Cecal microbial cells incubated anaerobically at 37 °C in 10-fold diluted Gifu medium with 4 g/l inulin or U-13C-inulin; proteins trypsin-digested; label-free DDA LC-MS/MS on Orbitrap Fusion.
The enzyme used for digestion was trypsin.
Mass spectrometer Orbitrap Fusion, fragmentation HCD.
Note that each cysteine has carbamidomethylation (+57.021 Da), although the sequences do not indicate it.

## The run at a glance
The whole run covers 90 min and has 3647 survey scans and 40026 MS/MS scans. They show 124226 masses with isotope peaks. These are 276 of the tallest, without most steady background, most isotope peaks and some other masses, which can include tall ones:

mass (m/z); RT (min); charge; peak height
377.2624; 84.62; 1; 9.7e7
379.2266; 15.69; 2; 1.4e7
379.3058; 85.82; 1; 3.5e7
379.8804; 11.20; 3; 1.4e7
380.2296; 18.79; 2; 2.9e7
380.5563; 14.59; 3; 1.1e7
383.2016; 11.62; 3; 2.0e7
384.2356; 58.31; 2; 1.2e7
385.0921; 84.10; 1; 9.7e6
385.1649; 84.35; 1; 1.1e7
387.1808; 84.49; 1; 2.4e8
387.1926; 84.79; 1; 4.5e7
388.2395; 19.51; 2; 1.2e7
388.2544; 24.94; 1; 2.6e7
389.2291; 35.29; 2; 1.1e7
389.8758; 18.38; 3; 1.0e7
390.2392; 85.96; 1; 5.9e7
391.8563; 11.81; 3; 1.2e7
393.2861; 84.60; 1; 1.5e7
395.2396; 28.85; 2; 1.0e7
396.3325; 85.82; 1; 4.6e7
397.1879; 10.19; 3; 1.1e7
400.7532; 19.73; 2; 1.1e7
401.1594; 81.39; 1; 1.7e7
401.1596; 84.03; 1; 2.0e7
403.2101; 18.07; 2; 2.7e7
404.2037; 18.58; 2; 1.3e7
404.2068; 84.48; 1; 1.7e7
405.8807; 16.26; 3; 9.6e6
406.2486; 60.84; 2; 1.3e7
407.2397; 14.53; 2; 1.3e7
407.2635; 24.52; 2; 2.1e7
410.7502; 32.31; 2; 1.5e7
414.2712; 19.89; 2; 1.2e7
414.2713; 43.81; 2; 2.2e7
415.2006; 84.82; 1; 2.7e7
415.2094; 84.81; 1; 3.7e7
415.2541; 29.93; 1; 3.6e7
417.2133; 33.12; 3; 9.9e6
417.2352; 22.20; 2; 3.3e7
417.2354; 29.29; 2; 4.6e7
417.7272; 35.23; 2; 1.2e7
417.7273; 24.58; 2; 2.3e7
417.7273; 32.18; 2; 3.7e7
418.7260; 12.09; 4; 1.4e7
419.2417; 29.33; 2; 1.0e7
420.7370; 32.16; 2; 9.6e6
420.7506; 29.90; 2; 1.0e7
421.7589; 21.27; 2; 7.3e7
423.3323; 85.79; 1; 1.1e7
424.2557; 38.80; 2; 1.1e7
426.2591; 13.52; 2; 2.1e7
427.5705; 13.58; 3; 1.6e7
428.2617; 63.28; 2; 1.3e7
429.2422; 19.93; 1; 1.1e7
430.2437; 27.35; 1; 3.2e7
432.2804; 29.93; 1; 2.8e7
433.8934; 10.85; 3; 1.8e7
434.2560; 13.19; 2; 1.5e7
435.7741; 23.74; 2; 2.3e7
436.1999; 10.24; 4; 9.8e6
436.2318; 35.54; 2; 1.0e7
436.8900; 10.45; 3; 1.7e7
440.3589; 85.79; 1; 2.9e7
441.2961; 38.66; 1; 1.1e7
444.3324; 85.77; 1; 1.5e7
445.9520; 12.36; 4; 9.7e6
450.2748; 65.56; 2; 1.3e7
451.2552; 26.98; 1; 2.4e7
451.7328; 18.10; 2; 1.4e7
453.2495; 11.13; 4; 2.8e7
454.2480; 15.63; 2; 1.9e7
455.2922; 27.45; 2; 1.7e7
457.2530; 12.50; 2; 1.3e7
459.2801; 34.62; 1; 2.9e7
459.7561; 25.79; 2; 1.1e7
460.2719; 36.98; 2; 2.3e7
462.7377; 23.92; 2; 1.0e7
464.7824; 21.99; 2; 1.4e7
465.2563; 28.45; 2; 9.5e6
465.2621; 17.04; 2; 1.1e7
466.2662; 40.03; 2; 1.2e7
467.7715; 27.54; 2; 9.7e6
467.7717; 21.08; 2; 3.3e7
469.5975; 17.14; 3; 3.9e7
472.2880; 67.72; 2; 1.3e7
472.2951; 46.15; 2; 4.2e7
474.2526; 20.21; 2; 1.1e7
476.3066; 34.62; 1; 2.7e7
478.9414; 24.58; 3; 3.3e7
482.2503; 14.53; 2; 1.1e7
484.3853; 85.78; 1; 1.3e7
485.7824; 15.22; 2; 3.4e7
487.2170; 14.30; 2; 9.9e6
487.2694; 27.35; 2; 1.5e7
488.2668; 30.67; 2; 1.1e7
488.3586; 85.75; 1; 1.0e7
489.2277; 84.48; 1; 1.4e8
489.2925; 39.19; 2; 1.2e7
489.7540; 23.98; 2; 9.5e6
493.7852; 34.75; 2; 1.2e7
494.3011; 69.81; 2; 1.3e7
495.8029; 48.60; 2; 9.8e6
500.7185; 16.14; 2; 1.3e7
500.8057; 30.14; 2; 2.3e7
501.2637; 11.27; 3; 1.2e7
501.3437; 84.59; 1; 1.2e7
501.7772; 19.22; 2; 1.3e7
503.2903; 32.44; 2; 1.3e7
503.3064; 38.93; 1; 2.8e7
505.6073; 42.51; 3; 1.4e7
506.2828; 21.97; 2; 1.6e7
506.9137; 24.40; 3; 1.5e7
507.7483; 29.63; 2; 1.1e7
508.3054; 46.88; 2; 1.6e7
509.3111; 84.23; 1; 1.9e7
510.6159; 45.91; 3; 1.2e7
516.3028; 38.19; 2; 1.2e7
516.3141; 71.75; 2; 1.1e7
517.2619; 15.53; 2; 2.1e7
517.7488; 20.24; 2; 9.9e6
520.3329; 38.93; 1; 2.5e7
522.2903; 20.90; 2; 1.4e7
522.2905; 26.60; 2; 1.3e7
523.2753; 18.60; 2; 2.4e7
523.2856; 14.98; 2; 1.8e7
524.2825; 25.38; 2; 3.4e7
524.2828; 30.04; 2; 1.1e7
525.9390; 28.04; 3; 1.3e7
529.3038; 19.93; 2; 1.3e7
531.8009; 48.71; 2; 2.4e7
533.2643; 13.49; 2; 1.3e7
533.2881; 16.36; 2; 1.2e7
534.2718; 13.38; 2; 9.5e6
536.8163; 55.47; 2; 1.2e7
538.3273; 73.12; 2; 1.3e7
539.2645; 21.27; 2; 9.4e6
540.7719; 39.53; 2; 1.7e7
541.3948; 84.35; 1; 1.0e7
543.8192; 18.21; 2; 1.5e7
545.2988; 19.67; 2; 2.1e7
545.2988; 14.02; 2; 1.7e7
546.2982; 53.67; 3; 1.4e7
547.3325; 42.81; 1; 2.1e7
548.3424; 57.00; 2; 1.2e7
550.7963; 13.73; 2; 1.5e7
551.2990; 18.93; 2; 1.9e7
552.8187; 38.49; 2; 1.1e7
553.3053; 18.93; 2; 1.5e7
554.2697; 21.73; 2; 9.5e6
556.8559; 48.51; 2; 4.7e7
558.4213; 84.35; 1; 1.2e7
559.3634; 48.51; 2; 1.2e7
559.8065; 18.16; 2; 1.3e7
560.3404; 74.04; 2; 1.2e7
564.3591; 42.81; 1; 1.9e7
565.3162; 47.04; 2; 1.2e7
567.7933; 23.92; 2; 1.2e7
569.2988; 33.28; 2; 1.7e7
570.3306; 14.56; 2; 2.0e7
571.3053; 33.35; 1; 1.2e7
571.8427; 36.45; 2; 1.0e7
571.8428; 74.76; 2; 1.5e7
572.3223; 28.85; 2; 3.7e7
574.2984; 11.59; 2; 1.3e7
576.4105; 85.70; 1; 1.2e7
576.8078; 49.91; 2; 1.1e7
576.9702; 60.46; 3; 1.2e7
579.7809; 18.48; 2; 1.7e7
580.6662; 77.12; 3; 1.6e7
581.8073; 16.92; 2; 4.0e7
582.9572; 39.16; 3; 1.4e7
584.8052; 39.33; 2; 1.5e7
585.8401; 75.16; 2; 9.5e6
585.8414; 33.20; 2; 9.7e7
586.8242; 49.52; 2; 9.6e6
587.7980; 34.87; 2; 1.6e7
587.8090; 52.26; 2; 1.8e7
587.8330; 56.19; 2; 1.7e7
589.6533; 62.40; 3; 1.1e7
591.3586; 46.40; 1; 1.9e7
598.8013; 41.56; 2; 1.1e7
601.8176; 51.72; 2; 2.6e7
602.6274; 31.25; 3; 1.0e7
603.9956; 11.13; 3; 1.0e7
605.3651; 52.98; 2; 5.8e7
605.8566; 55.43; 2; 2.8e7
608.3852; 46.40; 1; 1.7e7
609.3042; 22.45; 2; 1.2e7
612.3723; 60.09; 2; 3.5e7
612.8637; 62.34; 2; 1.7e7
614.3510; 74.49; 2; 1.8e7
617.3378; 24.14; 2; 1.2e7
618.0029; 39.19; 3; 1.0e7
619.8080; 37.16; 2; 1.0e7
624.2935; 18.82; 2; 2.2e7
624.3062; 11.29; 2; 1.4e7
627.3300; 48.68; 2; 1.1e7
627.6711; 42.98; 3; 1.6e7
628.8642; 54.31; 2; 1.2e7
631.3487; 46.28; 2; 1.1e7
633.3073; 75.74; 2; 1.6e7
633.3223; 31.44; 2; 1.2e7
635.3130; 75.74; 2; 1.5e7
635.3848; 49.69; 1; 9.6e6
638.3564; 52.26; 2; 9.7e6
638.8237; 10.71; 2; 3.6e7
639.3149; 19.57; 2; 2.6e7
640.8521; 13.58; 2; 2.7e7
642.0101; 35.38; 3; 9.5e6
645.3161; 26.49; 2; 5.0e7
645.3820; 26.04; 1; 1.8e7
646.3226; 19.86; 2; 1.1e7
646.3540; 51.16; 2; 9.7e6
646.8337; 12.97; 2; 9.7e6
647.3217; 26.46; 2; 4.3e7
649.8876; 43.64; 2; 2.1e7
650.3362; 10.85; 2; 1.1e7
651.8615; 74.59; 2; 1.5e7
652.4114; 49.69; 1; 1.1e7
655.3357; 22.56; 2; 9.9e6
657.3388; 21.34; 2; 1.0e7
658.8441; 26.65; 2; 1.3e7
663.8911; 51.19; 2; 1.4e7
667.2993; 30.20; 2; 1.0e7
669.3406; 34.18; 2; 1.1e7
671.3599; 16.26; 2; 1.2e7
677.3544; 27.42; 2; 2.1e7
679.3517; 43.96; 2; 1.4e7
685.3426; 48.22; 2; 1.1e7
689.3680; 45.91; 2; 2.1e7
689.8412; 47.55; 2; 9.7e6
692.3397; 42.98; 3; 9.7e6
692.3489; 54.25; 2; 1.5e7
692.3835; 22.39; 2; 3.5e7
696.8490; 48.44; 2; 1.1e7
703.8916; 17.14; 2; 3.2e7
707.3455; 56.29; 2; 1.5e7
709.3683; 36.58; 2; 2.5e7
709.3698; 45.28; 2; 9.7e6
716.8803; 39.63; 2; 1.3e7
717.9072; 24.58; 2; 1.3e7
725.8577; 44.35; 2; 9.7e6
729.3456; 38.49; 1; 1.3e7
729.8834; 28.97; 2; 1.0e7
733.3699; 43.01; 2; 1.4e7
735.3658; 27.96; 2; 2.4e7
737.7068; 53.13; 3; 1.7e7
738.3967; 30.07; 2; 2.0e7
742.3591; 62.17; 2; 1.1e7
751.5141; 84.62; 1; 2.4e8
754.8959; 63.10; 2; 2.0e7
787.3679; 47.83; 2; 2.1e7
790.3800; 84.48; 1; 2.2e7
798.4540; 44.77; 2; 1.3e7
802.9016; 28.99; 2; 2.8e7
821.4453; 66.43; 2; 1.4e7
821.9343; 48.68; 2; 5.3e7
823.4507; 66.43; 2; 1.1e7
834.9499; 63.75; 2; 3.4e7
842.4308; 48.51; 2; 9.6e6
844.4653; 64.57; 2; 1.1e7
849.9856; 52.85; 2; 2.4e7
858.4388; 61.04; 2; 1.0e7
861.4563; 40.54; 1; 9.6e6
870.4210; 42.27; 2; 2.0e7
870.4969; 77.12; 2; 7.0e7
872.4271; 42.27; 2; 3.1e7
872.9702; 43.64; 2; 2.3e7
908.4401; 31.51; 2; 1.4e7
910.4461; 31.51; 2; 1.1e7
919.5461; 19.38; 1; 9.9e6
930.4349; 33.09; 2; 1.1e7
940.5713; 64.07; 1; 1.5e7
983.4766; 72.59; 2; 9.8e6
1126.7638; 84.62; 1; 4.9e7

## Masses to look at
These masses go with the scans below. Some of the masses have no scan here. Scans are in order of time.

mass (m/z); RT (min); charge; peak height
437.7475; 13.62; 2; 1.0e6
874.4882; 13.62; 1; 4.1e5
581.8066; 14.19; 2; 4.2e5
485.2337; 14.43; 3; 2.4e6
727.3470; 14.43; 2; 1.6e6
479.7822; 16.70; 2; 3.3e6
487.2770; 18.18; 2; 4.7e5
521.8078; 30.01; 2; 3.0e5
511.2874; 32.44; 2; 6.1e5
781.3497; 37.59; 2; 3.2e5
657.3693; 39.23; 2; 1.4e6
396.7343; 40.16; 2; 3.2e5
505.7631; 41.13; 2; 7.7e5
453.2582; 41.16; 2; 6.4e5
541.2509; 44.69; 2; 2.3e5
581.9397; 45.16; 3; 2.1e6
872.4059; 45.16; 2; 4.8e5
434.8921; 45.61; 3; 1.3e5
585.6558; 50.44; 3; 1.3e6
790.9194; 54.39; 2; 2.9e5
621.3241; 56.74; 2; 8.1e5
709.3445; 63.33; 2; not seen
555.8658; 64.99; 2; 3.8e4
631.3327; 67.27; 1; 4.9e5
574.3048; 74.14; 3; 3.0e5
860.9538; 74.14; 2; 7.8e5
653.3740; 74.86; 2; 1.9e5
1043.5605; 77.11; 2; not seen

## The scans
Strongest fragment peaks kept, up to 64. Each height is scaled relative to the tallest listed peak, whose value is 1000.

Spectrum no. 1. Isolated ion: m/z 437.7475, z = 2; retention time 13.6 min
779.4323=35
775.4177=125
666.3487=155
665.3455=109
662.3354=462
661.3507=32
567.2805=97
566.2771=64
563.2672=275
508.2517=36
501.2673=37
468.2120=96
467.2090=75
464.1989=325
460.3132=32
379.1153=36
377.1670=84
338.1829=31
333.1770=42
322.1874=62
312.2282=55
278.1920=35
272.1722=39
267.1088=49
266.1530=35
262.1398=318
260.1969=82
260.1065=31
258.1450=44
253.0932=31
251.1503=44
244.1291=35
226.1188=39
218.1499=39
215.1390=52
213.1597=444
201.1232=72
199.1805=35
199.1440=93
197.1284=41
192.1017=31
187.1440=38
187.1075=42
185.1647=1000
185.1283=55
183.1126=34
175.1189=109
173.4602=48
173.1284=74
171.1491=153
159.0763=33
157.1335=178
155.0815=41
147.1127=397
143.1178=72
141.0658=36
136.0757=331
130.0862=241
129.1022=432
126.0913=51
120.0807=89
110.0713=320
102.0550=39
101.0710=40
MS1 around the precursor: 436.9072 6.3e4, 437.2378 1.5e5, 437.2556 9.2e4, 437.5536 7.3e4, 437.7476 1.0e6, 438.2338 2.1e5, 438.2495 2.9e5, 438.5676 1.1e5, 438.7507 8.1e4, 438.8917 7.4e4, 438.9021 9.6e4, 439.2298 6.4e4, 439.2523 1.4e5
First choice: VLVVSDDK
P(correct): 99%
Alternatives: nothing close
Fragment matches: 147.1127 -> y1+ | 262.1398 -> y2+ | 377.1670 -> y3+ | 464.1989 -> y4+ | 563.2672 -> y5+ | 662.3354 -> y6+ | 775.4177 -> y7+ | 213.1597 -> b2+ | 312.2282 -> b3+ | 129.1022 -> y1-H2O+ | 130.0862 -> y1-NH3+ | 244.1291 -> y2-H2O+ | 185.1647 -> a2+ | 171.1491 -> internal VV-CO | 187.1075 -> internal VS | 199.1440 -> internal VV

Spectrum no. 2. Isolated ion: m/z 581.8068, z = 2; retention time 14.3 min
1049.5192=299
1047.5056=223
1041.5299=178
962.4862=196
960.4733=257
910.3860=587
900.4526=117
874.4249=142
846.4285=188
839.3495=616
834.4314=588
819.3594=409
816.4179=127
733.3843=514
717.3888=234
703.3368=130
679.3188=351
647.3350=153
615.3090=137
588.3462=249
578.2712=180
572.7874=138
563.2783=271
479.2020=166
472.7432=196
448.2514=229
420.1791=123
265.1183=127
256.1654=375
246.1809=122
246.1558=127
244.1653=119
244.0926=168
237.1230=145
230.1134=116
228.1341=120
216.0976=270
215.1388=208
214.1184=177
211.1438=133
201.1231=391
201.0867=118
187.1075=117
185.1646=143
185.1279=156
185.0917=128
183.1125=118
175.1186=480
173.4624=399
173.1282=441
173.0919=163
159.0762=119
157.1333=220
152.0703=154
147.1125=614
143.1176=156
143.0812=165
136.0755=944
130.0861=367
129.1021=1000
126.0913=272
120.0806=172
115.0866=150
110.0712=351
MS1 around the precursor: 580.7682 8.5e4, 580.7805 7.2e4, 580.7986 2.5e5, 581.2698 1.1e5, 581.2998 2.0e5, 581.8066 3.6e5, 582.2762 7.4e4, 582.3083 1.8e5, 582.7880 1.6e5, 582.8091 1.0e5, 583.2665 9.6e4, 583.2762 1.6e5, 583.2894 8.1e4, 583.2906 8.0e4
First choice: ISQTGLDATTR
P(correct): 99%
Alternatives: nothing close
Fragment matches: 175.1186 -> y1+ | 448.2514 -> y4+ | 563.2783 -> y5+ | 733.3843 -> y7+ | 834.4314 -> y8+ | 962.4862 -> y9+ | 1049.5192 -> y10+ | 201.1231 -> b2+ | 816.4179 -> y8-H2O+ | 472.7432 -> y9-H2O++ | 183.1125 -> b2-H2O+ | 173.1282 -> a2+

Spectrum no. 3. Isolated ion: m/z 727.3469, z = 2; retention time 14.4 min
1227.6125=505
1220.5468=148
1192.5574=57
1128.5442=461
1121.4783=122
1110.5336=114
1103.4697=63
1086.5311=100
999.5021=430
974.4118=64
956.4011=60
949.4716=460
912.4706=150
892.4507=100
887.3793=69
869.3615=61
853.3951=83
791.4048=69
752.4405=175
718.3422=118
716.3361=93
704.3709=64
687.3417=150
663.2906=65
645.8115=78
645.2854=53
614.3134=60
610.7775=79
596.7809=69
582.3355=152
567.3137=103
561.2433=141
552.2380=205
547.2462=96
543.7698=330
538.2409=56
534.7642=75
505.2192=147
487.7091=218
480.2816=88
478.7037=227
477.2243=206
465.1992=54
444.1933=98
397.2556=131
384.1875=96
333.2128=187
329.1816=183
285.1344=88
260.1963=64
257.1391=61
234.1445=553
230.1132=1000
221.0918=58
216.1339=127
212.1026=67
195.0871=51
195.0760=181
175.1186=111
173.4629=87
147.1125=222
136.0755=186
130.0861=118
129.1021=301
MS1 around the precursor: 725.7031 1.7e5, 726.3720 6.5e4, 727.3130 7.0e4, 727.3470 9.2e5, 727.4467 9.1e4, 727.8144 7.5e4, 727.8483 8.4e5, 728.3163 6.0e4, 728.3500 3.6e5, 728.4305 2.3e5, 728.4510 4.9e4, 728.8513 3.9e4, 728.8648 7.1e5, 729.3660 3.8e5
First choice: YGFHGTSHSFVSK
P(correct): 99%
Alternatives: nothing close
Fragment matches: 147.1125 -> y1+ | 234.1445 -> y2+ | 333.2128 -> y3+ | 480.2816 -> y4+ | 567.3137 -> y5+ | 704.3709 -> y6+ | 791.4048 -> y7+ | 892.4507 -> y8+ | 949.4716 -> y9+ | 1086.5311 -> y10+ | 543.7698 -> y10++ | 645.8115 -> y12++ | 221.0918 -> b2+ | 505.2192 -> b4+ | 663.2906 -> b6+ | 887.3793 -> b8+ | 444.1933 -> b8++ | 974.4118 -> b9+ | 487.7091 -> b9++ | 1121.4783 -> b10+ | 561.2433 -> b10++ | 1220.5468 -> b11+ | 610.7775 -> b11++ | 129.1021 -> y1-H2O+ | 130.0861 -> y1-NH3+ | 216.1339 -> y2-H2O+ | 687.3417 -> y6-NH3+ | 534.7642 -> y10-H2O++ | 869.3615 -> b8-H2O+ | 956.4011 -> b9-H2O+ | 478.7037 -> b9-H2O++ | 1103.4697 -> b10-H2O+ | 552.2380 -> b10-H2O++ | 477.2243 -> a4+ | 1192.5574 -> a11+ | 718.3422 -> prec-H2O++ | 195.0871 -> internal HG | 257.1391 -> internal FH-CO | 285.1344 -> internal FH | 136.0755 -> Y immonium

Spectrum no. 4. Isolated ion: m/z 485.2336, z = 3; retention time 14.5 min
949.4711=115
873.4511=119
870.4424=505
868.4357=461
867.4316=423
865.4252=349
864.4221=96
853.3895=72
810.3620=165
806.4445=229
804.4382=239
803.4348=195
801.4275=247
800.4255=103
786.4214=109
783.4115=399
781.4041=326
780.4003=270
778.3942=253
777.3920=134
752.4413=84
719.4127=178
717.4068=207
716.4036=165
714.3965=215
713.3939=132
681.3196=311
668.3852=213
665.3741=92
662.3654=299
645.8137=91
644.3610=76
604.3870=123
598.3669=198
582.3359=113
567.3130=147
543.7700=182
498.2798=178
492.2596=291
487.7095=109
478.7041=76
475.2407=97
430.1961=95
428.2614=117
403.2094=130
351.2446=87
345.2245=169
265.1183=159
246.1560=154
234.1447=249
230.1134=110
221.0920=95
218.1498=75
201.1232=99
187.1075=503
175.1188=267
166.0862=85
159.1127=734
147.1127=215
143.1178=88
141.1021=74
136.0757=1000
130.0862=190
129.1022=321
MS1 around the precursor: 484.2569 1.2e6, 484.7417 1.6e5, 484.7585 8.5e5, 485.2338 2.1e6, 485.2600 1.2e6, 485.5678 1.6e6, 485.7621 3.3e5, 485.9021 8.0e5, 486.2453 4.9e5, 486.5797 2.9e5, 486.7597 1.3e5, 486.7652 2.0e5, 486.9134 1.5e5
Same neutral mass as scan 3, in a different charge state and at about the same time. The peaks in common include that scan's b2+, b9++, y1+, y2+, y5+, y9+, y10++ and y12++.
First choice: YGFHGTSHSFVSK
P(correct): 99%
Alternatives: nothing close
Fragment matches: 147.1127 -> y1+ | 234.1447 -> y2+ | 567.3130 -> y5+ | 949.4711 -> y9+ | 475.2407 -> y9++ | 543.7700 -> y10++ | 645.8137 -> y12++ | 221.0920 -> b2+ | 487.7095 -> b9++ | 129.1022 -> y1-H2O+ | 130.0862 -> y1-NH3+ | 478.7041 -> b9-H2O++ | 136.0757 -> Y immonium

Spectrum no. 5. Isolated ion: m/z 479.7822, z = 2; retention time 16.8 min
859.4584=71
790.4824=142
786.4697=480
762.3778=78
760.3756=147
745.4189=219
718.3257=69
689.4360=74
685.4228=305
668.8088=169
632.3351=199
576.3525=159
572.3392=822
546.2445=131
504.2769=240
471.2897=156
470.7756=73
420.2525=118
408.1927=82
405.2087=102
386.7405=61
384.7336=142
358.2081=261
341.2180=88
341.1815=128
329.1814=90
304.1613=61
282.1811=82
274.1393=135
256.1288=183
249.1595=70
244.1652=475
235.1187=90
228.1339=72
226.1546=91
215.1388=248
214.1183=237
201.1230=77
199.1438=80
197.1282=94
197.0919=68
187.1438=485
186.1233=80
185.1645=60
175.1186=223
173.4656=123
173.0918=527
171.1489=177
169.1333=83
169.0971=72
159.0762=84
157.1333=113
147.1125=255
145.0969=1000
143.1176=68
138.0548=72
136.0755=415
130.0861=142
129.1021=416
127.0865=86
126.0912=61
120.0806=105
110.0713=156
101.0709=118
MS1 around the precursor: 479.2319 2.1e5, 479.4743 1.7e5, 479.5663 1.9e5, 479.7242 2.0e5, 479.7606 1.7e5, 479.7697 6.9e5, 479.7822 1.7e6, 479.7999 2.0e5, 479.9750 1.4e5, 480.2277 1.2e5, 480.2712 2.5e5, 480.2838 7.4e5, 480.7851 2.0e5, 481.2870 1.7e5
First choice: TATITINPK
P(correct): 99%
Alternatives: nothing close
Fragment matches: 147.1125 -> y1+ | 244.1652 -> y2+ | 358.2081 -> y3+ | 471.2897 -> y4+ | 572.3392 -> y5+ | 685.4228 -> y6+ | 786.4697 -> y7+ | 173.0918 -> b2+ | 274.1393 -> b3+ | 129.1021 -> y1-H2O+ | 130.0861 -> y1-NH3+ | 226.1546 -> y2-H2O+ | 341.1815 -> y3-NH3+ | 384.7336 -> y7-H2O++ | 420.2525 -> y8-H2O++ | 256.1288 -> b3-H2O+ | 145.0969 -> a2+ | 470.7756 -> prec-H2O++ | 187.1438 -> internal TI-CO | 197.1282 -> internal TI-H2O | 215.1388 -> internal TI | 228.1339 -> internal IN | 329.1814 -> internal TIN

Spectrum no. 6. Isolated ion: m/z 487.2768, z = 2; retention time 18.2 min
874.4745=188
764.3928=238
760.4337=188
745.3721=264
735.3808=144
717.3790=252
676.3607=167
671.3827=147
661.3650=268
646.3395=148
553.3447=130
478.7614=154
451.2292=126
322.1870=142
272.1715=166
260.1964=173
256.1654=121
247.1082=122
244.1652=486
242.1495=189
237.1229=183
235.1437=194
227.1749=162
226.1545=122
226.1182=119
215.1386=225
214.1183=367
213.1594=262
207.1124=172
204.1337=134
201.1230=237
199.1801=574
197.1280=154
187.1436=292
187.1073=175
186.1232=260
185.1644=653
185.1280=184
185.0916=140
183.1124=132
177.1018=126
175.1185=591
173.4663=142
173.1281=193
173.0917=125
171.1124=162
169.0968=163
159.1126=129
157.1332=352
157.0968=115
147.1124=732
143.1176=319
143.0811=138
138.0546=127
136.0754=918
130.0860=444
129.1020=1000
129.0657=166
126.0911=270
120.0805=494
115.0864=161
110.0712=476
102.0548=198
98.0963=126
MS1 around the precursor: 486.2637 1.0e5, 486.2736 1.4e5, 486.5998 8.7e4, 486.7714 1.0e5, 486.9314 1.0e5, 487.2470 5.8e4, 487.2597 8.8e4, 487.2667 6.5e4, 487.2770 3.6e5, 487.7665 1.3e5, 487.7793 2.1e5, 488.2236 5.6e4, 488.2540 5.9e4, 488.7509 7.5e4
First choice: VNVYHTLK
P(correct): 98%
Alternatives: nothing close
Fragment matches: 147.1124 -> y1+ | 260.1964 -> y2+ | 661.3650 -> y5+ | 760.4337 -> y6+ | 874.4745 -> y7+ | 214.1183 -> b2+ | 129.1020 -> y1-H2O+ | 130.0860 -> y1-NH3+ | 186.1232 -> a2+ | 478.7614 -> prec-NH3++ | 110.0712 -> H immonium | 136.0754 -> Y immonium

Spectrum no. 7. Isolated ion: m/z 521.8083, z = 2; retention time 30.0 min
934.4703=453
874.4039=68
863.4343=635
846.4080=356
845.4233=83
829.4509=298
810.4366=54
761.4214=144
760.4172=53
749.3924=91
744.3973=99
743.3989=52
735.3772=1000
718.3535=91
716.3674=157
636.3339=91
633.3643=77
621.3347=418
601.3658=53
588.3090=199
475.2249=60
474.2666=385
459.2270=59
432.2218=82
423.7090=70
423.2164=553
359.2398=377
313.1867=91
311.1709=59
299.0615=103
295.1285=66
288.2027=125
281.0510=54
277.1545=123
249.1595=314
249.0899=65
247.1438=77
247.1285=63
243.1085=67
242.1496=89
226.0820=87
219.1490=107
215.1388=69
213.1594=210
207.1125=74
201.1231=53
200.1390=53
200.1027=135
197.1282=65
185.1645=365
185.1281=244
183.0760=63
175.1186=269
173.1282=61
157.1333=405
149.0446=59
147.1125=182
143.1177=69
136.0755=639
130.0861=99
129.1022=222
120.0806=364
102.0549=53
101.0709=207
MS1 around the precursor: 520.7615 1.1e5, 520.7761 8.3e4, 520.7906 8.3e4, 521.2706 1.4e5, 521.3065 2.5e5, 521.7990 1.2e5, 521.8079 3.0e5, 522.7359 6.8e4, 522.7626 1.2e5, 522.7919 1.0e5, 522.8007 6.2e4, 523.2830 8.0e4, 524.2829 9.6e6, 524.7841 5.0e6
First choice: none found

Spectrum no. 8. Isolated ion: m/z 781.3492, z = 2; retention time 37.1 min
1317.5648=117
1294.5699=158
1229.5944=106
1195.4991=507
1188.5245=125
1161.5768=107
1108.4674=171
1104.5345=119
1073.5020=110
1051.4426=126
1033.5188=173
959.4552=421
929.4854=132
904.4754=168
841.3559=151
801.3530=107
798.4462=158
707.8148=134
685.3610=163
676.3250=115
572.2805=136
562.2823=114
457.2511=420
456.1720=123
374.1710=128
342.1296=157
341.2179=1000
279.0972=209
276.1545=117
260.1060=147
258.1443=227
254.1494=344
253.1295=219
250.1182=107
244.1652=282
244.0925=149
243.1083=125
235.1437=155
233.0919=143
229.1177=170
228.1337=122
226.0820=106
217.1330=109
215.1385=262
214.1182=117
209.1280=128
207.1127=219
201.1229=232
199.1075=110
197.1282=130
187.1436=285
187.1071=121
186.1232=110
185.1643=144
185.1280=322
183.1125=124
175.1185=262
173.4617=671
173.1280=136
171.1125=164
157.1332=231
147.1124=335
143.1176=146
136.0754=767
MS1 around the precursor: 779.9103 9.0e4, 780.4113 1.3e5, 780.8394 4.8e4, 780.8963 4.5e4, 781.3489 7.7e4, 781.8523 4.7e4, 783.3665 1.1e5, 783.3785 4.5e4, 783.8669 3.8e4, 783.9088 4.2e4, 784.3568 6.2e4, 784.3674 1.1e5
First choice: FPEDNPWNNATEK
P(correct): 99%
Alternatives: nothing close
Fragment matches: 147.1124 -> y1+ | 276.1545 -> y2+ | 562.2823 -> y5+ | 676.3250 -> y6+ | 959.4552 -> y8+ | 1073.5020 -> y9+ | 1188.5245 -> y10+ | 1317.5648 -> y11+ | 707.8148 -> y12++ | 374.1710 -> b3+ | 258.1443 -> y2-H2O+ | 217.1330 -> a2+

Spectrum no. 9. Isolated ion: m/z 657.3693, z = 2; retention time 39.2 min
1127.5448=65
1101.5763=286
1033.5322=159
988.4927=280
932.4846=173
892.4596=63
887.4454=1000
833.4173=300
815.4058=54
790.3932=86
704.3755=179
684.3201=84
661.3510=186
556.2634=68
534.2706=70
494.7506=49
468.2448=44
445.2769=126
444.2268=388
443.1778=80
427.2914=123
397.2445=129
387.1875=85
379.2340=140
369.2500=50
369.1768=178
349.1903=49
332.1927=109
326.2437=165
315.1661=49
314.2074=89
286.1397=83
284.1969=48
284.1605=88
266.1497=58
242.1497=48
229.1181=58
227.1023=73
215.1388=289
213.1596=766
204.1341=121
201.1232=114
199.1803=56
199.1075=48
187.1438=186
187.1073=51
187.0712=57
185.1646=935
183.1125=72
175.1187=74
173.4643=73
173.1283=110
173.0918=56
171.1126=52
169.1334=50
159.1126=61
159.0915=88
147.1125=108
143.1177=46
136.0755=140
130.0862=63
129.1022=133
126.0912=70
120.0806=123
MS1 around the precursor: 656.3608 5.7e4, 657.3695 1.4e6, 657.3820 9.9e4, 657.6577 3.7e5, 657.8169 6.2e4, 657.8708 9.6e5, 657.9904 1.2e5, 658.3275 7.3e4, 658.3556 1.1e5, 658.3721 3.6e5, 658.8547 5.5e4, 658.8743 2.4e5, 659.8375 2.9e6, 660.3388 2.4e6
First choice: LVLTPESEIQGK
P(correct): 50%
Alternatives: LVLTPESELQGK (50%)
Fragment matches for the leading candidate: 147.1125 -> y1+ | 204.1341 -> y2+ | 332.1927 -> y3+ | 445.2769 -> y4+ | 661.3510 -> y6+ | 790.3932 -> y7+ | 887.4454 -> y8+ | 444.2268 -> y8++ | 988.4927 -> y9+ | 494.7506 -> y9++ | 1101.5763 -> y10+ | 213.1596 -> b2+ | 326.2437 -> b3+ | 427.2914 -> b4+ | 129.1022 -> y1-H2O+ | 130.0862 -> y1-NH3+ | 187.1073 -> y2-NH3+ | 315.1661 -> y3-NH3+ | 387.1875 -> y7-NH3++ | 185.1646 -> a2+ | 171.1126 -> internal TP-CO | 187.1438 -> internal LT-CO | 199.1075 -> internal TP | 215.1388 -> internal LT | 227.1023 -> internal PE | 242.1497 -> internal IQ | 314.2074 -> internal VLT | 443.1778 -> internal PESE | 556.2634 -> internal PESEI | 684.3201 -> internal PESEIQ

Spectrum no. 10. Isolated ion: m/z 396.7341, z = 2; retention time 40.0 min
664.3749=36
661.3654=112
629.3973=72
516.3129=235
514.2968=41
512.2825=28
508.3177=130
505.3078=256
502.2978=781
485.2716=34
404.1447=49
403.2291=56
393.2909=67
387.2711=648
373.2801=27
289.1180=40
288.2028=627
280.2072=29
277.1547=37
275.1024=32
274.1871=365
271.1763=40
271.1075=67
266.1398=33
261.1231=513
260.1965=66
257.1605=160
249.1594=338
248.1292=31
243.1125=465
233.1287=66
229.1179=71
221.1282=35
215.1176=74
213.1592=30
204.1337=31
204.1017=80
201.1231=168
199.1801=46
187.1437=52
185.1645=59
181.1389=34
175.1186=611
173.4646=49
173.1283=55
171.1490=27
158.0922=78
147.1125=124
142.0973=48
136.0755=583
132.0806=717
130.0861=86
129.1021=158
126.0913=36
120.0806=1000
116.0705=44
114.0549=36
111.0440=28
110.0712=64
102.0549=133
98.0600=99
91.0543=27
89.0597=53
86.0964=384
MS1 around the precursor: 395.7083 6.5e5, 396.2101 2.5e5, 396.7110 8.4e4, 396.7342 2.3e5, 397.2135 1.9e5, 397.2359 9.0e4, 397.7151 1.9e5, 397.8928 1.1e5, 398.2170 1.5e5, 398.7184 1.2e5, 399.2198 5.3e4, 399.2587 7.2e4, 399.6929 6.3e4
First choice: no peptide assigned

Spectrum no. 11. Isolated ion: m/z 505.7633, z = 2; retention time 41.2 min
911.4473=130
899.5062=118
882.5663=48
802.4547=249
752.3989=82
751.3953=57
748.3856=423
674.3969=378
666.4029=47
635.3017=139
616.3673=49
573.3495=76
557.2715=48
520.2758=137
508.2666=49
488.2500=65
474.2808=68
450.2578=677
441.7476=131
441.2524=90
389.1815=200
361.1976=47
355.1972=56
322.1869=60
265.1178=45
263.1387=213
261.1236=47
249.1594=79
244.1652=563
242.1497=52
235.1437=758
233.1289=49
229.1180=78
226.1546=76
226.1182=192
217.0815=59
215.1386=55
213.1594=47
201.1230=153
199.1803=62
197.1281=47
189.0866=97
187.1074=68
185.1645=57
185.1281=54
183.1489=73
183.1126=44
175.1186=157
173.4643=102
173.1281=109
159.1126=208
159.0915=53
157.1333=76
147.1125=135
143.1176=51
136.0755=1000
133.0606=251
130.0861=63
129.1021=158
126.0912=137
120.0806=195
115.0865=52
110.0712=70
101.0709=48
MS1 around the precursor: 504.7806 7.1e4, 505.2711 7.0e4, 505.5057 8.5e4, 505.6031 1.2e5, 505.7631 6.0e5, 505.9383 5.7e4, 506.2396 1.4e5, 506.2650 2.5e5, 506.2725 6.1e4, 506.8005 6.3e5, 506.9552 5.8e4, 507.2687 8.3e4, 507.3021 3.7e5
First choice: VYLDFEPK
P(correct): 99%
Alternatives: nothing close
Fragment matches: 147.1125 -> y1+ | 244.1652 -> y2+ | 520.2758 -> y4+ | 635.3017 -> y5+ | 748.3856 -> y6+ | 911.4473 -> y7+ | 263.1387 -> b2+ | 129.1021 -> y1-H2O+ | 130.0861 -> y1-NH3+ | 226.1546 -> y2-H2O+ | 355.1972 -> y3-H2O+ | 235.1437 -> a2+ | 201.1230 -> internal LD-CO | 229.1180 -> internal LD | 120.0806 -> F immonium | 136.0755 -> Y immonium

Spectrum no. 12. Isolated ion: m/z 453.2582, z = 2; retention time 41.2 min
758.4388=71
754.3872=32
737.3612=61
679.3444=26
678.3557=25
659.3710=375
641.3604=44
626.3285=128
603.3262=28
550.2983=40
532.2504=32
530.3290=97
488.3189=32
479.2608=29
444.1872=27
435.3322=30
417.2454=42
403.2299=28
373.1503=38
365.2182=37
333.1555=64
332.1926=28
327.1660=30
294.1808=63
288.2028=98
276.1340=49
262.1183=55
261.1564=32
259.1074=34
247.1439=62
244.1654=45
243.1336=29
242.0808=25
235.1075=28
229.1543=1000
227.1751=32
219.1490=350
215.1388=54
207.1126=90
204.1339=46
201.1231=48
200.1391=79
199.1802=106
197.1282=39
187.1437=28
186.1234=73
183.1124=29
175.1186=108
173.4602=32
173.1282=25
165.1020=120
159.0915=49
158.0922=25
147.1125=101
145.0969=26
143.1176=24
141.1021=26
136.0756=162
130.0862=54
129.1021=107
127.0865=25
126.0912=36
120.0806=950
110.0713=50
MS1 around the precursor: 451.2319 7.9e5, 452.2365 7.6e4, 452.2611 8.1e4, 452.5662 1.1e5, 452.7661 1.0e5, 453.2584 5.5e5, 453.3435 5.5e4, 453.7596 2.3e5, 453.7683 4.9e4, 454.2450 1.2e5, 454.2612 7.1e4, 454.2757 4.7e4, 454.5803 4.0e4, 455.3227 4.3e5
First choice: FVELELR
P(correct): 99%
Alternatives: nothing close
Fragment matches: 175.1186 -> y1+ | 288.2028 -> y2+ | 417.2454 -> y3+ | 530.3290 -> y4+ | 659.3710 -> y5+ | 758.4388 -> y6+ | 247.1439 -> b2+ | 158.0922 -> y1-NH3+ | 641.3604 -> y5-H2O+ | 219.1490 -> a2+ | 120.0806 -> F immonium

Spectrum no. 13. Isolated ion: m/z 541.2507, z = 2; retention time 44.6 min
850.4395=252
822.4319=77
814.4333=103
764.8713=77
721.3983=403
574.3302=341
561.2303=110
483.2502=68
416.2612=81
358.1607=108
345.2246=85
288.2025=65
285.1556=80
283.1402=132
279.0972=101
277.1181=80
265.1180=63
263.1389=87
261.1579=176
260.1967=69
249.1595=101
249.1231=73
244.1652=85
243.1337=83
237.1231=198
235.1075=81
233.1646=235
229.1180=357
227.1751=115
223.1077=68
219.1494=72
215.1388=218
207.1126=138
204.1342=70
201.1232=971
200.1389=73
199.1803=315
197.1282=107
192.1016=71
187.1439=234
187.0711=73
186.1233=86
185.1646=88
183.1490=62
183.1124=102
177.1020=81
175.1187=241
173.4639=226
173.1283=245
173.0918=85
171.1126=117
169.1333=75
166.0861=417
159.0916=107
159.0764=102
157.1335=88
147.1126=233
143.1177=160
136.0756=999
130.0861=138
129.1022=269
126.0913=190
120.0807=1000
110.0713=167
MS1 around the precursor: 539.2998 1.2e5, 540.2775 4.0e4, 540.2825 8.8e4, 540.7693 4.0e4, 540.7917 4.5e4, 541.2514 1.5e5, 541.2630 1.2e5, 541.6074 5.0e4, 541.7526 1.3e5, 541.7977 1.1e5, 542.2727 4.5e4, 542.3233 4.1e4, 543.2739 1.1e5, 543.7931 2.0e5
First choice: LGNPGQYDAF
P(correct): 45%
Alternatives: something else (55%)
Fragment matches: 166.0861 -> y1+ | 237.1231 -> y2+ | 171.1126 -> b2+ | 285.1556 -> b3+ | 143.1177 -> a2+ | 283.1402 -> internal PGQ | 561.2303 -> internal PGQYD | 120.0807 -> F immonium | 136.0756 -> Y immonium

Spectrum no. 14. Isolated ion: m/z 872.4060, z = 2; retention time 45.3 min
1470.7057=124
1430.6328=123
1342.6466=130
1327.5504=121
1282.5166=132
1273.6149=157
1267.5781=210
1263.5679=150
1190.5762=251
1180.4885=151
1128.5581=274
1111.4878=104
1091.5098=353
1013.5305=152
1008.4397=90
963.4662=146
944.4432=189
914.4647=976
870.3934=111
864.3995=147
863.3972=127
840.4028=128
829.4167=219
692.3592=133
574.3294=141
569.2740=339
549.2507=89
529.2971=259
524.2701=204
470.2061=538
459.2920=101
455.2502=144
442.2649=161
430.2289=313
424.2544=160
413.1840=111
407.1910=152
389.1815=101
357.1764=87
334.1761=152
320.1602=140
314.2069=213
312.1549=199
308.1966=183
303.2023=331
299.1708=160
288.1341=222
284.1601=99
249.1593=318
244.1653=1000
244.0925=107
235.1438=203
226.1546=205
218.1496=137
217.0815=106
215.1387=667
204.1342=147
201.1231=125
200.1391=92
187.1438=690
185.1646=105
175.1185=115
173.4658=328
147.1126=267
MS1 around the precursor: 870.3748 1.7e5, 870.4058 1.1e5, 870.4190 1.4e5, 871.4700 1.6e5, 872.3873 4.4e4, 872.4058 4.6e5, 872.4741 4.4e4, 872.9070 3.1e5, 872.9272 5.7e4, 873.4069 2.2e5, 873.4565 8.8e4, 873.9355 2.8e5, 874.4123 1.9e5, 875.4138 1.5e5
First choice: GTFTM(+15.99)VFDHYSPTPK
P(correct): 99%
Alternatives: nothing close
Fragment matches: 147.1126 -> y1+ | 244.1653 -> y2+ | 442.2649 -> y4+ | 529.2971 -> y5+ | 692.3592 -> y6+ | 829.4167 -> y7+ | 944.4432 -> y8+ | 1091.5098 -> y9+ | 1190.5762 -> y10+ | 407.1910 -> b4+ | 226.1546 -> y2-H2O+ | 424.2544 -> y4-H2O+ | 1273.6149 -> y11-CH4SO+ | 288.1341 -> b3-H2O+ | 389.1815 -> b4-H2O+ | 840.4028 -> prec-CH4SO++ | 863.3972 -> prec-H2O++

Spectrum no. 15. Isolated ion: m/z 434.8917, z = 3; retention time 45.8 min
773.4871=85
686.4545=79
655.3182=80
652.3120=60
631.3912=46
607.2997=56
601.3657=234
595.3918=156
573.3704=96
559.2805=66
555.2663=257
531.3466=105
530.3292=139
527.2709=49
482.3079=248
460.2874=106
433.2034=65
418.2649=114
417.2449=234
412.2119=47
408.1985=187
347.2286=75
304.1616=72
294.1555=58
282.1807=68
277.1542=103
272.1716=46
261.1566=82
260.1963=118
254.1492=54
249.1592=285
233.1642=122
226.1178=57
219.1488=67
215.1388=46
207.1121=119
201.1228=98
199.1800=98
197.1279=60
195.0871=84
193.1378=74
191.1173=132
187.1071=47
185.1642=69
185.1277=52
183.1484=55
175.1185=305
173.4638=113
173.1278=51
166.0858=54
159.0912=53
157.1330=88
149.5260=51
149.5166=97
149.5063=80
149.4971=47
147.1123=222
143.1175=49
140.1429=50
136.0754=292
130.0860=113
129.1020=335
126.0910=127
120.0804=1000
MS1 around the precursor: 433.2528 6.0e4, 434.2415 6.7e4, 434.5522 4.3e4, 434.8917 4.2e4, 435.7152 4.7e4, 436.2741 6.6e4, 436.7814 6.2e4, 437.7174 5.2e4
First choice: HGVNFM(+15.99)ALLER
P(correct): 99%
Alternatives: nothing close
Fragment matches: 175.1185 -> y1+ | 304.1616 -> y2+ | 417.2449 -> y3+ | 530.3292 -> y4+ | 601.3657 -> y5+ | 195.0871 -> b2+ | 294.1555 -> b3+ | 408.1985 -> b4+ | 555.2663 -> b5+ | 527.2709 -> a5+ | 120.0804 -> F immonium

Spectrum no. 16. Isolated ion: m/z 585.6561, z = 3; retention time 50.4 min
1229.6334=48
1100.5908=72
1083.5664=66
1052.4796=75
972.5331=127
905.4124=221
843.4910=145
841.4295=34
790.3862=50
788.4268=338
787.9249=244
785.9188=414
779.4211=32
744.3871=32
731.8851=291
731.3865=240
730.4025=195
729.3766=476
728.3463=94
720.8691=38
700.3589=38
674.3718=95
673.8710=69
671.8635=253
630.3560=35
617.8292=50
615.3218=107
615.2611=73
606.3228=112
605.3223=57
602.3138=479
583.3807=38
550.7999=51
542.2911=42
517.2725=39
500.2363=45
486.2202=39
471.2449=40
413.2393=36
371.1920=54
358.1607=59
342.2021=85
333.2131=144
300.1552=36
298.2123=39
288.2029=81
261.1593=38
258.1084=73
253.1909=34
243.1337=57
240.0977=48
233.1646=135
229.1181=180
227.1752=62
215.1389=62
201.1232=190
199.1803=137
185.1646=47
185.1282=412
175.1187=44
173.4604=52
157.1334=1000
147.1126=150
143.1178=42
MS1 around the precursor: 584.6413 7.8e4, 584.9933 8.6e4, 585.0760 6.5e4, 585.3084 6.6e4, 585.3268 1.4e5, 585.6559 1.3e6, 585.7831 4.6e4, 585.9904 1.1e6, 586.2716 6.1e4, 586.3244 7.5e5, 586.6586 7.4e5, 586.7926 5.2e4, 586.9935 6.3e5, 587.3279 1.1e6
First choice: ALIDLEQEIKPGDSVK
P(correct): 99%
Alternatives: nothing close
Fragment matches: 147.1126 -> y1+ | 333.2131 -> y3+ | 602.3138 -> y6+ | 730.4025 -> y7+ | 843.4910 -> y8+ | 972.5331 -> y9+ | 1100.5908 -> y10+ | 550.7999 -> y10++ | 1229.6334 -> y11+ | 615.3218 -> y11++ | 671.8635 -> y12++ | 729.3766 -> y13++ | 785.9188 -> y14++ | 185.1282 -> b2+ | 298.2123 -> b3+ | 413.2393 -> b4+ | 1083.5664 -> y10-NH3+ | 542.2911 -> y10-NH3++ | 720.8691 -> y13-NH3++ | 157.1334 -> a2+ | 199.1803 -> internal LI-CO | 201.1232 -> internal ID-CO | 215.1389 -> internal LE-CO | 227.1752 -> internal LI | 229.1181 -> internal ID | 240.0977 -> internal EQ-H2O | 243.1337 -> internal LE | 258.1084 -> internal EQ | 342.2021 -> internal LID | 358.1607 -> internal DLE | 371.1920 -> internal LEQ | 471.2449 -> internal IDLE | 486.2202 -> internal DLEQ | 500.2363 -> internal LEQE

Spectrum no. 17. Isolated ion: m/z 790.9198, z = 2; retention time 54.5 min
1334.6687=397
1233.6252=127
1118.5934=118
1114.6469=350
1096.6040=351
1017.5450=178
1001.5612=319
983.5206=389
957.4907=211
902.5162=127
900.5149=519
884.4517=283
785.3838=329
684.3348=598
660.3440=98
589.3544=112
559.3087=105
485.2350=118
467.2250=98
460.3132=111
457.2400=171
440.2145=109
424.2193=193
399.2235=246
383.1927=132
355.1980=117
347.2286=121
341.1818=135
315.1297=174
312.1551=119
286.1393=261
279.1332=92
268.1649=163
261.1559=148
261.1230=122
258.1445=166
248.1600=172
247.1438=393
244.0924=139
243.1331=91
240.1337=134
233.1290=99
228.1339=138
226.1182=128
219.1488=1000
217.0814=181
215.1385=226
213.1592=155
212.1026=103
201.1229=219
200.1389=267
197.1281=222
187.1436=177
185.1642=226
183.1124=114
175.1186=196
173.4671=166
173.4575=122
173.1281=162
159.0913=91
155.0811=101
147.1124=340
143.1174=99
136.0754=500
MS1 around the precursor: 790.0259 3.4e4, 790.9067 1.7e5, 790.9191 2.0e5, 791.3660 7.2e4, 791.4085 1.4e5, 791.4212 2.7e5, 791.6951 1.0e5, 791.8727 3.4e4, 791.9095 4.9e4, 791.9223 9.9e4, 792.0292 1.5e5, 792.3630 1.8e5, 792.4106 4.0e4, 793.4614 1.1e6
First choice: AGADGLLVVTPYYNK
P(correct): 99%
Alternatives: nothing close
Fragment matches: 147.1124 -> y1+ | 261.1559 -> y2+ | 424.2193 -> y3+ | 684.3348 -> y5+ | 785.3838 -> y6+ | 884.4517 -> y7+ | 983.5206 -> y8+ | 1096.6040 -> y9+ | 315.1297 -> b4+ | 485.2350 -> b6+ | 467.2250 -> b6-H2O+ | 457.2400 -> a6+ | 244.0924 -> internal GAD | 286.1393 -> internal DGL | 399.2235 -> internal DGLL | 136.0754 -> Y immonium

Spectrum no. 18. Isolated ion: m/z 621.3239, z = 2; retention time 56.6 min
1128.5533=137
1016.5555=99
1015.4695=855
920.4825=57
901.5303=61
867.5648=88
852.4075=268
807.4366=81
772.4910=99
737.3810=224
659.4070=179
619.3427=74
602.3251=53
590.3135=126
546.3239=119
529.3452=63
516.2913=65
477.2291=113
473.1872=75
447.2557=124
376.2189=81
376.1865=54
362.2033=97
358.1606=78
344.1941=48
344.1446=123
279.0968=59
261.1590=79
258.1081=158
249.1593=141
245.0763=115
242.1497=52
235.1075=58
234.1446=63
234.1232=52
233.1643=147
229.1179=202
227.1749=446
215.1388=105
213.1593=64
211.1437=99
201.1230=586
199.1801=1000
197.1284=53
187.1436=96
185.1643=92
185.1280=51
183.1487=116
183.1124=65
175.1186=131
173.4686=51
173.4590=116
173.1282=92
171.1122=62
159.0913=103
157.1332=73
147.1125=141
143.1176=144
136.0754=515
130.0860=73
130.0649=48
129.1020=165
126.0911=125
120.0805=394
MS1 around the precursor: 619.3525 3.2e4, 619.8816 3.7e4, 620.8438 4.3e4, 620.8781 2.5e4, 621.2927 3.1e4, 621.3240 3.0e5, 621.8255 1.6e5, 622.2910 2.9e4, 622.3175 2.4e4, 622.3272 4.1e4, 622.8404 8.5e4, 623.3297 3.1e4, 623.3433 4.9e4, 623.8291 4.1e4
First choice: ILYDFLDQSK
P(correct): 99%
Alternatives: nothing close
Fragment matches: 147.1125 -> y1+ | 234.1446 -> y2+ | 362.2033 -> y3+ | 477.2291 -> y4+ | 590.3135 -> y5+ | 737.3810 -> y6+ | 852.4075 -> y7+ | 1015.4695 -> y8+ | 1128.5533 -> y9+ | 227.1749 -> b2+ | 129.1020 -> y1-H2O+ | 130.0860 -> y1-NH3+ | 344.1941 -> y3-H2O+ | 199.1801 -> a2+ | 201.1230 -> internal LD-CO | 229.1179 -> internal LD | 233.1643 -> internal FL-CO | 261.1590 -> internal FL | 279.0968 -> internal YD | 376.1865 -> internal DFL | 120.0805 -> F immonium | 136.0754 -> Y immonium

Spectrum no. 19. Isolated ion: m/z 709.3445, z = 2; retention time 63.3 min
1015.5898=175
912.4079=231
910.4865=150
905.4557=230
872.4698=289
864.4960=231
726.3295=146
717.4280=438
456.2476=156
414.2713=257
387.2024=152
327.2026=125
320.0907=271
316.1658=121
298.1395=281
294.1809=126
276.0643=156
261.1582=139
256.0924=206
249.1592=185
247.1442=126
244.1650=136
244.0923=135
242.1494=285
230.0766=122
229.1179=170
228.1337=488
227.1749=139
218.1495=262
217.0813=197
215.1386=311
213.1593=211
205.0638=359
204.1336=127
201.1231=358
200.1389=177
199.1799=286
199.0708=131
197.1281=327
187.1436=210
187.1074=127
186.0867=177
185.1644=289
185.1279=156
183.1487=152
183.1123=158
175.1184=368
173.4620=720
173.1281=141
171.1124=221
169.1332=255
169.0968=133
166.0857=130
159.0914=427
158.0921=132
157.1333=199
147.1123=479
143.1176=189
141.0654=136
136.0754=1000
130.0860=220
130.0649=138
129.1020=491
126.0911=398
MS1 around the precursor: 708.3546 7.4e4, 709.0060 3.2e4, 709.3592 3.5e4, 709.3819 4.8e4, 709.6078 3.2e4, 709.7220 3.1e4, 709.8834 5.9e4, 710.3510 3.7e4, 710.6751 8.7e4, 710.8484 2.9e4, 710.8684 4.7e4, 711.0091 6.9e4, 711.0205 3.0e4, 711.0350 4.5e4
First choice: M(+15.99)GDYAFPAFALAK
P(correct): 99%
Alternatives: nothing close
Fragment matches: 147.1123 -> y1+ | 218.1495 -> y2+ | 717.4280 -> y7+ | 864.4960 -> y8+ | 205.0638 -> b2+ | 320.0907 -> b3+ | 129.1020 -> y1-H2O+ | 130.0860 -> y1-NH3+ | 200.1389 -> y2-H2O+ | 201.1231 -> y2-NH3+ | 141.0654 -> b2-CH4SO+ | 256.0924 -> b3-CH4SO+ | 316.1658 -> internal AFP | 387.2024 -> internal AFPA | 136.0754 -> Y immonium

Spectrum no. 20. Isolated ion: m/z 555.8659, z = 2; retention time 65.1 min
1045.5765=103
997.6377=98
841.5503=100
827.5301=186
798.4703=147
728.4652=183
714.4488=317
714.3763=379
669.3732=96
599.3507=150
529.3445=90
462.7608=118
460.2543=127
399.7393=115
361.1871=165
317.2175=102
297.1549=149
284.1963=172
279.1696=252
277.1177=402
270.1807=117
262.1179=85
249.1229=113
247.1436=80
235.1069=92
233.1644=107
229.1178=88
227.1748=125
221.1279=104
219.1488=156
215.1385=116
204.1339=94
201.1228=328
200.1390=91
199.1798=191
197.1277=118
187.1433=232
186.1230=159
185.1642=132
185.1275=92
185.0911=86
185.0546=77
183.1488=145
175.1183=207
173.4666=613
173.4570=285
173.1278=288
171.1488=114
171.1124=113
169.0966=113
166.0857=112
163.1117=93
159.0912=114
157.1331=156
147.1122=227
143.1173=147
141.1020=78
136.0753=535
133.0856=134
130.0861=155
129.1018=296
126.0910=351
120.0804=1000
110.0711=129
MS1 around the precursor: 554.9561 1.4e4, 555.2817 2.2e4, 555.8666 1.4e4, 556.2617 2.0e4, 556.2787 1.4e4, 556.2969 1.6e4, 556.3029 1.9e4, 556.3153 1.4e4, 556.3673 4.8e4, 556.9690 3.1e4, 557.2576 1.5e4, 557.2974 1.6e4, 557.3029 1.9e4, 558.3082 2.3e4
First choice: LGIIGLGAIGVK
P(correct): 90%
Alternatives: nothing close
Fragment matches: 147.1122 -> y1+ | 714.4488 -> y8+ | 827.5301 -> y9+ | 997.6377 -> y11+ | 171.1124 -> b2+ | 284.1963 -> b3+ | 129.1018 -> y1-H2O+ | 130.0861 -> y1-NH3+ | 143.1173 -> a2+

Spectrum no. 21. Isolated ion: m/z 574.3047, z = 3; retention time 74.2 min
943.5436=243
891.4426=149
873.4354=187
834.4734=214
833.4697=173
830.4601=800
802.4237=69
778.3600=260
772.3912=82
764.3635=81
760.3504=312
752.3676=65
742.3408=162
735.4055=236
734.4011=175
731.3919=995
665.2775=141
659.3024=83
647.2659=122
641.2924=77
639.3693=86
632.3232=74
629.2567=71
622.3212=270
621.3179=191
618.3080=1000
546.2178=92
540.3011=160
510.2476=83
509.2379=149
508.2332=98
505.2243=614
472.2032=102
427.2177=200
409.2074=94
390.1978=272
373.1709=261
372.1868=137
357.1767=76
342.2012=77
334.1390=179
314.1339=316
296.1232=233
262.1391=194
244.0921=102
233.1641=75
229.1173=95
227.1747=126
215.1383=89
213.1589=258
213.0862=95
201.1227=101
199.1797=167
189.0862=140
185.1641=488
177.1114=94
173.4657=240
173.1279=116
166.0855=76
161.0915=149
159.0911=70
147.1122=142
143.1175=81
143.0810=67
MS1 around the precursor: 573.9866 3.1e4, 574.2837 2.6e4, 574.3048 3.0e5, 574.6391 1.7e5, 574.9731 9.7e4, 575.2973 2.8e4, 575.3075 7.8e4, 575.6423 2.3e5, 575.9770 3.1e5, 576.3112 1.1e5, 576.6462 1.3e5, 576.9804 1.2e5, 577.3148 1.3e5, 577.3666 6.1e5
First choice: TSYPDTLIVILDQDK
P(correct): 99%
Alternatives: nothing close
Fragment matches: 147.1122 -> y1+ | 262.1391 -> y2+ | 390.1978 -> y3+ | 505.2243 -> y4+ | 618.3080 -> y5+ | 731.3919 -> y6+ | 830.4601 -> y7+ | 943.5436 -> y8+ | 189.0862 -> b2+ | 665.2775 -> b6+ | 778.3600 -> b7+ | 891.4426 -> b8+ | 372.1868 -> y3-H2O+ | 373.1709 -> y3-NH3+ | 334.1390 -> b3-H2O+ | 546.2178 -> b5-H2O+ | 647.2659 -> b6-H2O+ | 760.3504 -> b7-H2O+ | 873.4354 -> b8-H2O+ | 161.0915 -> a2+ | 185.1641 -> internal IV-CO | 199.1797 -> internal LI-CO | 201.1227 -> internal LD-CO | 213.0862 -> internal PD | 213.1589 -> internal IV | 215.1383 -> internal TL | 227.1747 -> internal LI | 229.1173 -> internal LD | 244.0921 -> internal DQ | 296.1232 -> internal PDT-H2O | 314.1339 -> internal PDT | 342.2012 -> internal ILD | 357.1767 -> internal LDQ | 427.2177 -> internal PDTL | 472.2032 -> internal LDQD | 540.3011 -> internal PDTLI | 639.3693 -> internal PDTLIV

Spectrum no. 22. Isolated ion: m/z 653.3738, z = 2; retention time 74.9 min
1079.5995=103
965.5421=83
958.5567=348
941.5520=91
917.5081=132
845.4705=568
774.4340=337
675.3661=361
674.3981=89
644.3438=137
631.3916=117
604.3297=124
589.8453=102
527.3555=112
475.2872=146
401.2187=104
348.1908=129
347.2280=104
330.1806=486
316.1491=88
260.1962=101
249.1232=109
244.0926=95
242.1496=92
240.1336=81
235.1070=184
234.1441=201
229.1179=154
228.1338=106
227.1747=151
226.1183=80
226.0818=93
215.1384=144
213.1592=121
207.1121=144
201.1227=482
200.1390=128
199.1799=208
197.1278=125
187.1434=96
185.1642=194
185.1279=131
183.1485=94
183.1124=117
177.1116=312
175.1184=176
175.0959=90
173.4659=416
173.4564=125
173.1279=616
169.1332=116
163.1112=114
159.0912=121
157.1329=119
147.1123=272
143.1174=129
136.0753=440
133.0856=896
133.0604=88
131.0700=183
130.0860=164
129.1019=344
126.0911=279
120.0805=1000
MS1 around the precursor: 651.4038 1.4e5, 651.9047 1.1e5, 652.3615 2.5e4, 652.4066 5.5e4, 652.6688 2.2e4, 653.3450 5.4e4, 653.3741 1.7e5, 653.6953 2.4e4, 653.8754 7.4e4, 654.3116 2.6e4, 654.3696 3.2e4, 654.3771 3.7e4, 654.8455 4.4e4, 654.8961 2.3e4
First choice: FSILAVAEGAISK
P(correct): 99%
Alternatives: nothing close
Fragment matches: 147.1123 -> y1+ | 234.1441 -> y2+ | 347.2280 -> y3+ | 475.2872 -> y5+ | 604.3297 -> y6+ | 675.3661 -> y7+ | 774.4340 -> y8+ | 845.4705 -> y9+ | 958.5567 -> y10+ | 235.1070 -> b2+ | 348.1908 -> b3+ | 129.1019 -> y1-H2O+ | 130.0860 -> y1-NH3+ | 330.1806 -> b3-H2O+ | 207.1121 -> a2+ | 242.1496 -> internal AVA | 120.0805 -> F immonium

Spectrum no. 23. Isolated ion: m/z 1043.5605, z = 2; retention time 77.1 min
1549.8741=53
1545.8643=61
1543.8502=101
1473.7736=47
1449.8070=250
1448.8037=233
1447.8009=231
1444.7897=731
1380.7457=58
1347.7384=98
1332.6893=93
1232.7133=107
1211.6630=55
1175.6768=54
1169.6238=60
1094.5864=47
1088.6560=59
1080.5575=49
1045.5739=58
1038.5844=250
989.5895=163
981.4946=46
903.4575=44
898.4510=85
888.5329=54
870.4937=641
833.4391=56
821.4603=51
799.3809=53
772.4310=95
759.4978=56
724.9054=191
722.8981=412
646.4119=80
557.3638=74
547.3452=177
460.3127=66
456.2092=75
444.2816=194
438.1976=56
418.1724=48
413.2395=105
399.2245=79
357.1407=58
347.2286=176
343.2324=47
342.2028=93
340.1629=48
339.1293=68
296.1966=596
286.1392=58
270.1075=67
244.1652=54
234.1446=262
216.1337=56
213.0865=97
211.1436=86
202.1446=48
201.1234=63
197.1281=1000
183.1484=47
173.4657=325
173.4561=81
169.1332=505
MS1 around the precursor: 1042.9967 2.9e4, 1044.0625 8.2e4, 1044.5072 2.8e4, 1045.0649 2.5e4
First choice: LLDAVLEYMPAPTDIPSIK
P(correct): 95%
Alternatives: nothing close
Fragment matches: 347.2286 -> y3+ | 444.2816 -> y4+ | 557.3638 -> y5+ | 870.4937 -> y8+ | 1038.5844 -> y10+ | 1169.6238 -> y11+ | 1332.6893 -> y12+ | 342.2028 -> b3+ | 413.2395 -> b4+

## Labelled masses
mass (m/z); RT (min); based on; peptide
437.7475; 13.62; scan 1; VLVVSDDK
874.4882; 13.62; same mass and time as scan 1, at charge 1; VLVVSDDK
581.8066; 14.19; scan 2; ISQTGLDATTR
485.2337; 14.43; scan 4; YGFHGTSHSFVSK
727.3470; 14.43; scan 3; YGFHGTSHSFVSK
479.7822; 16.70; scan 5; TATITINPK
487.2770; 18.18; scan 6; VNVYHTLK
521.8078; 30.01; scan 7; unassigned
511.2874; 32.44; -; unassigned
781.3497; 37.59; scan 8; FPEDNPWNNATEK
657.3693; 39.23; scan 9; LVLTPESEIQGK (I or L uncertain)
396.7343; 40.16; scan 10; unassigned
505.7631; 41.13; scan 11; VYLDFEPK
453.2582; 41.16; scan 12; FVELELR
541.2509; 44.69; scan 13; LGNPGQYDAF (only a guess)
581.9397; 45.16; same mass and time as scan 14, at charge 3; GTFTM(+15.99)VFDHYSPTPK
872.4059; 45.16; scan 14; GTFTM(+15.99)VFDHYSPTPK
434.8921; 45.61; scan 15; HGVNFM(+15.99)ALLER
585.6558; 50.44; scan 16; ALIDLEQEIKPGDSVK
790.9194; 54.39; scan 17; AGADGLLVVTPYYNK
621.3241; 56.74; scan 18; ILYDFLDQSK
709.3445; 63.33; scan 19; M(+15.99)GDYAFPAFALAK
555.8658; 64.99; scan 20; LGIIGLGAIGVK
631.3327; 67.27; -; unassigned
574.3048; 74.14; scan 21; TSYPDTLIVILDQDK
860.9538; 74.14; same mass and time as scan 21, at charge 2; TSYPDTLIVILDQDK
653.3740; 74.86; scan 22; FSILAVAEGAISK
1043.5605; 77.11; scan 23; LLDAVLEYMPAPTDIPSIK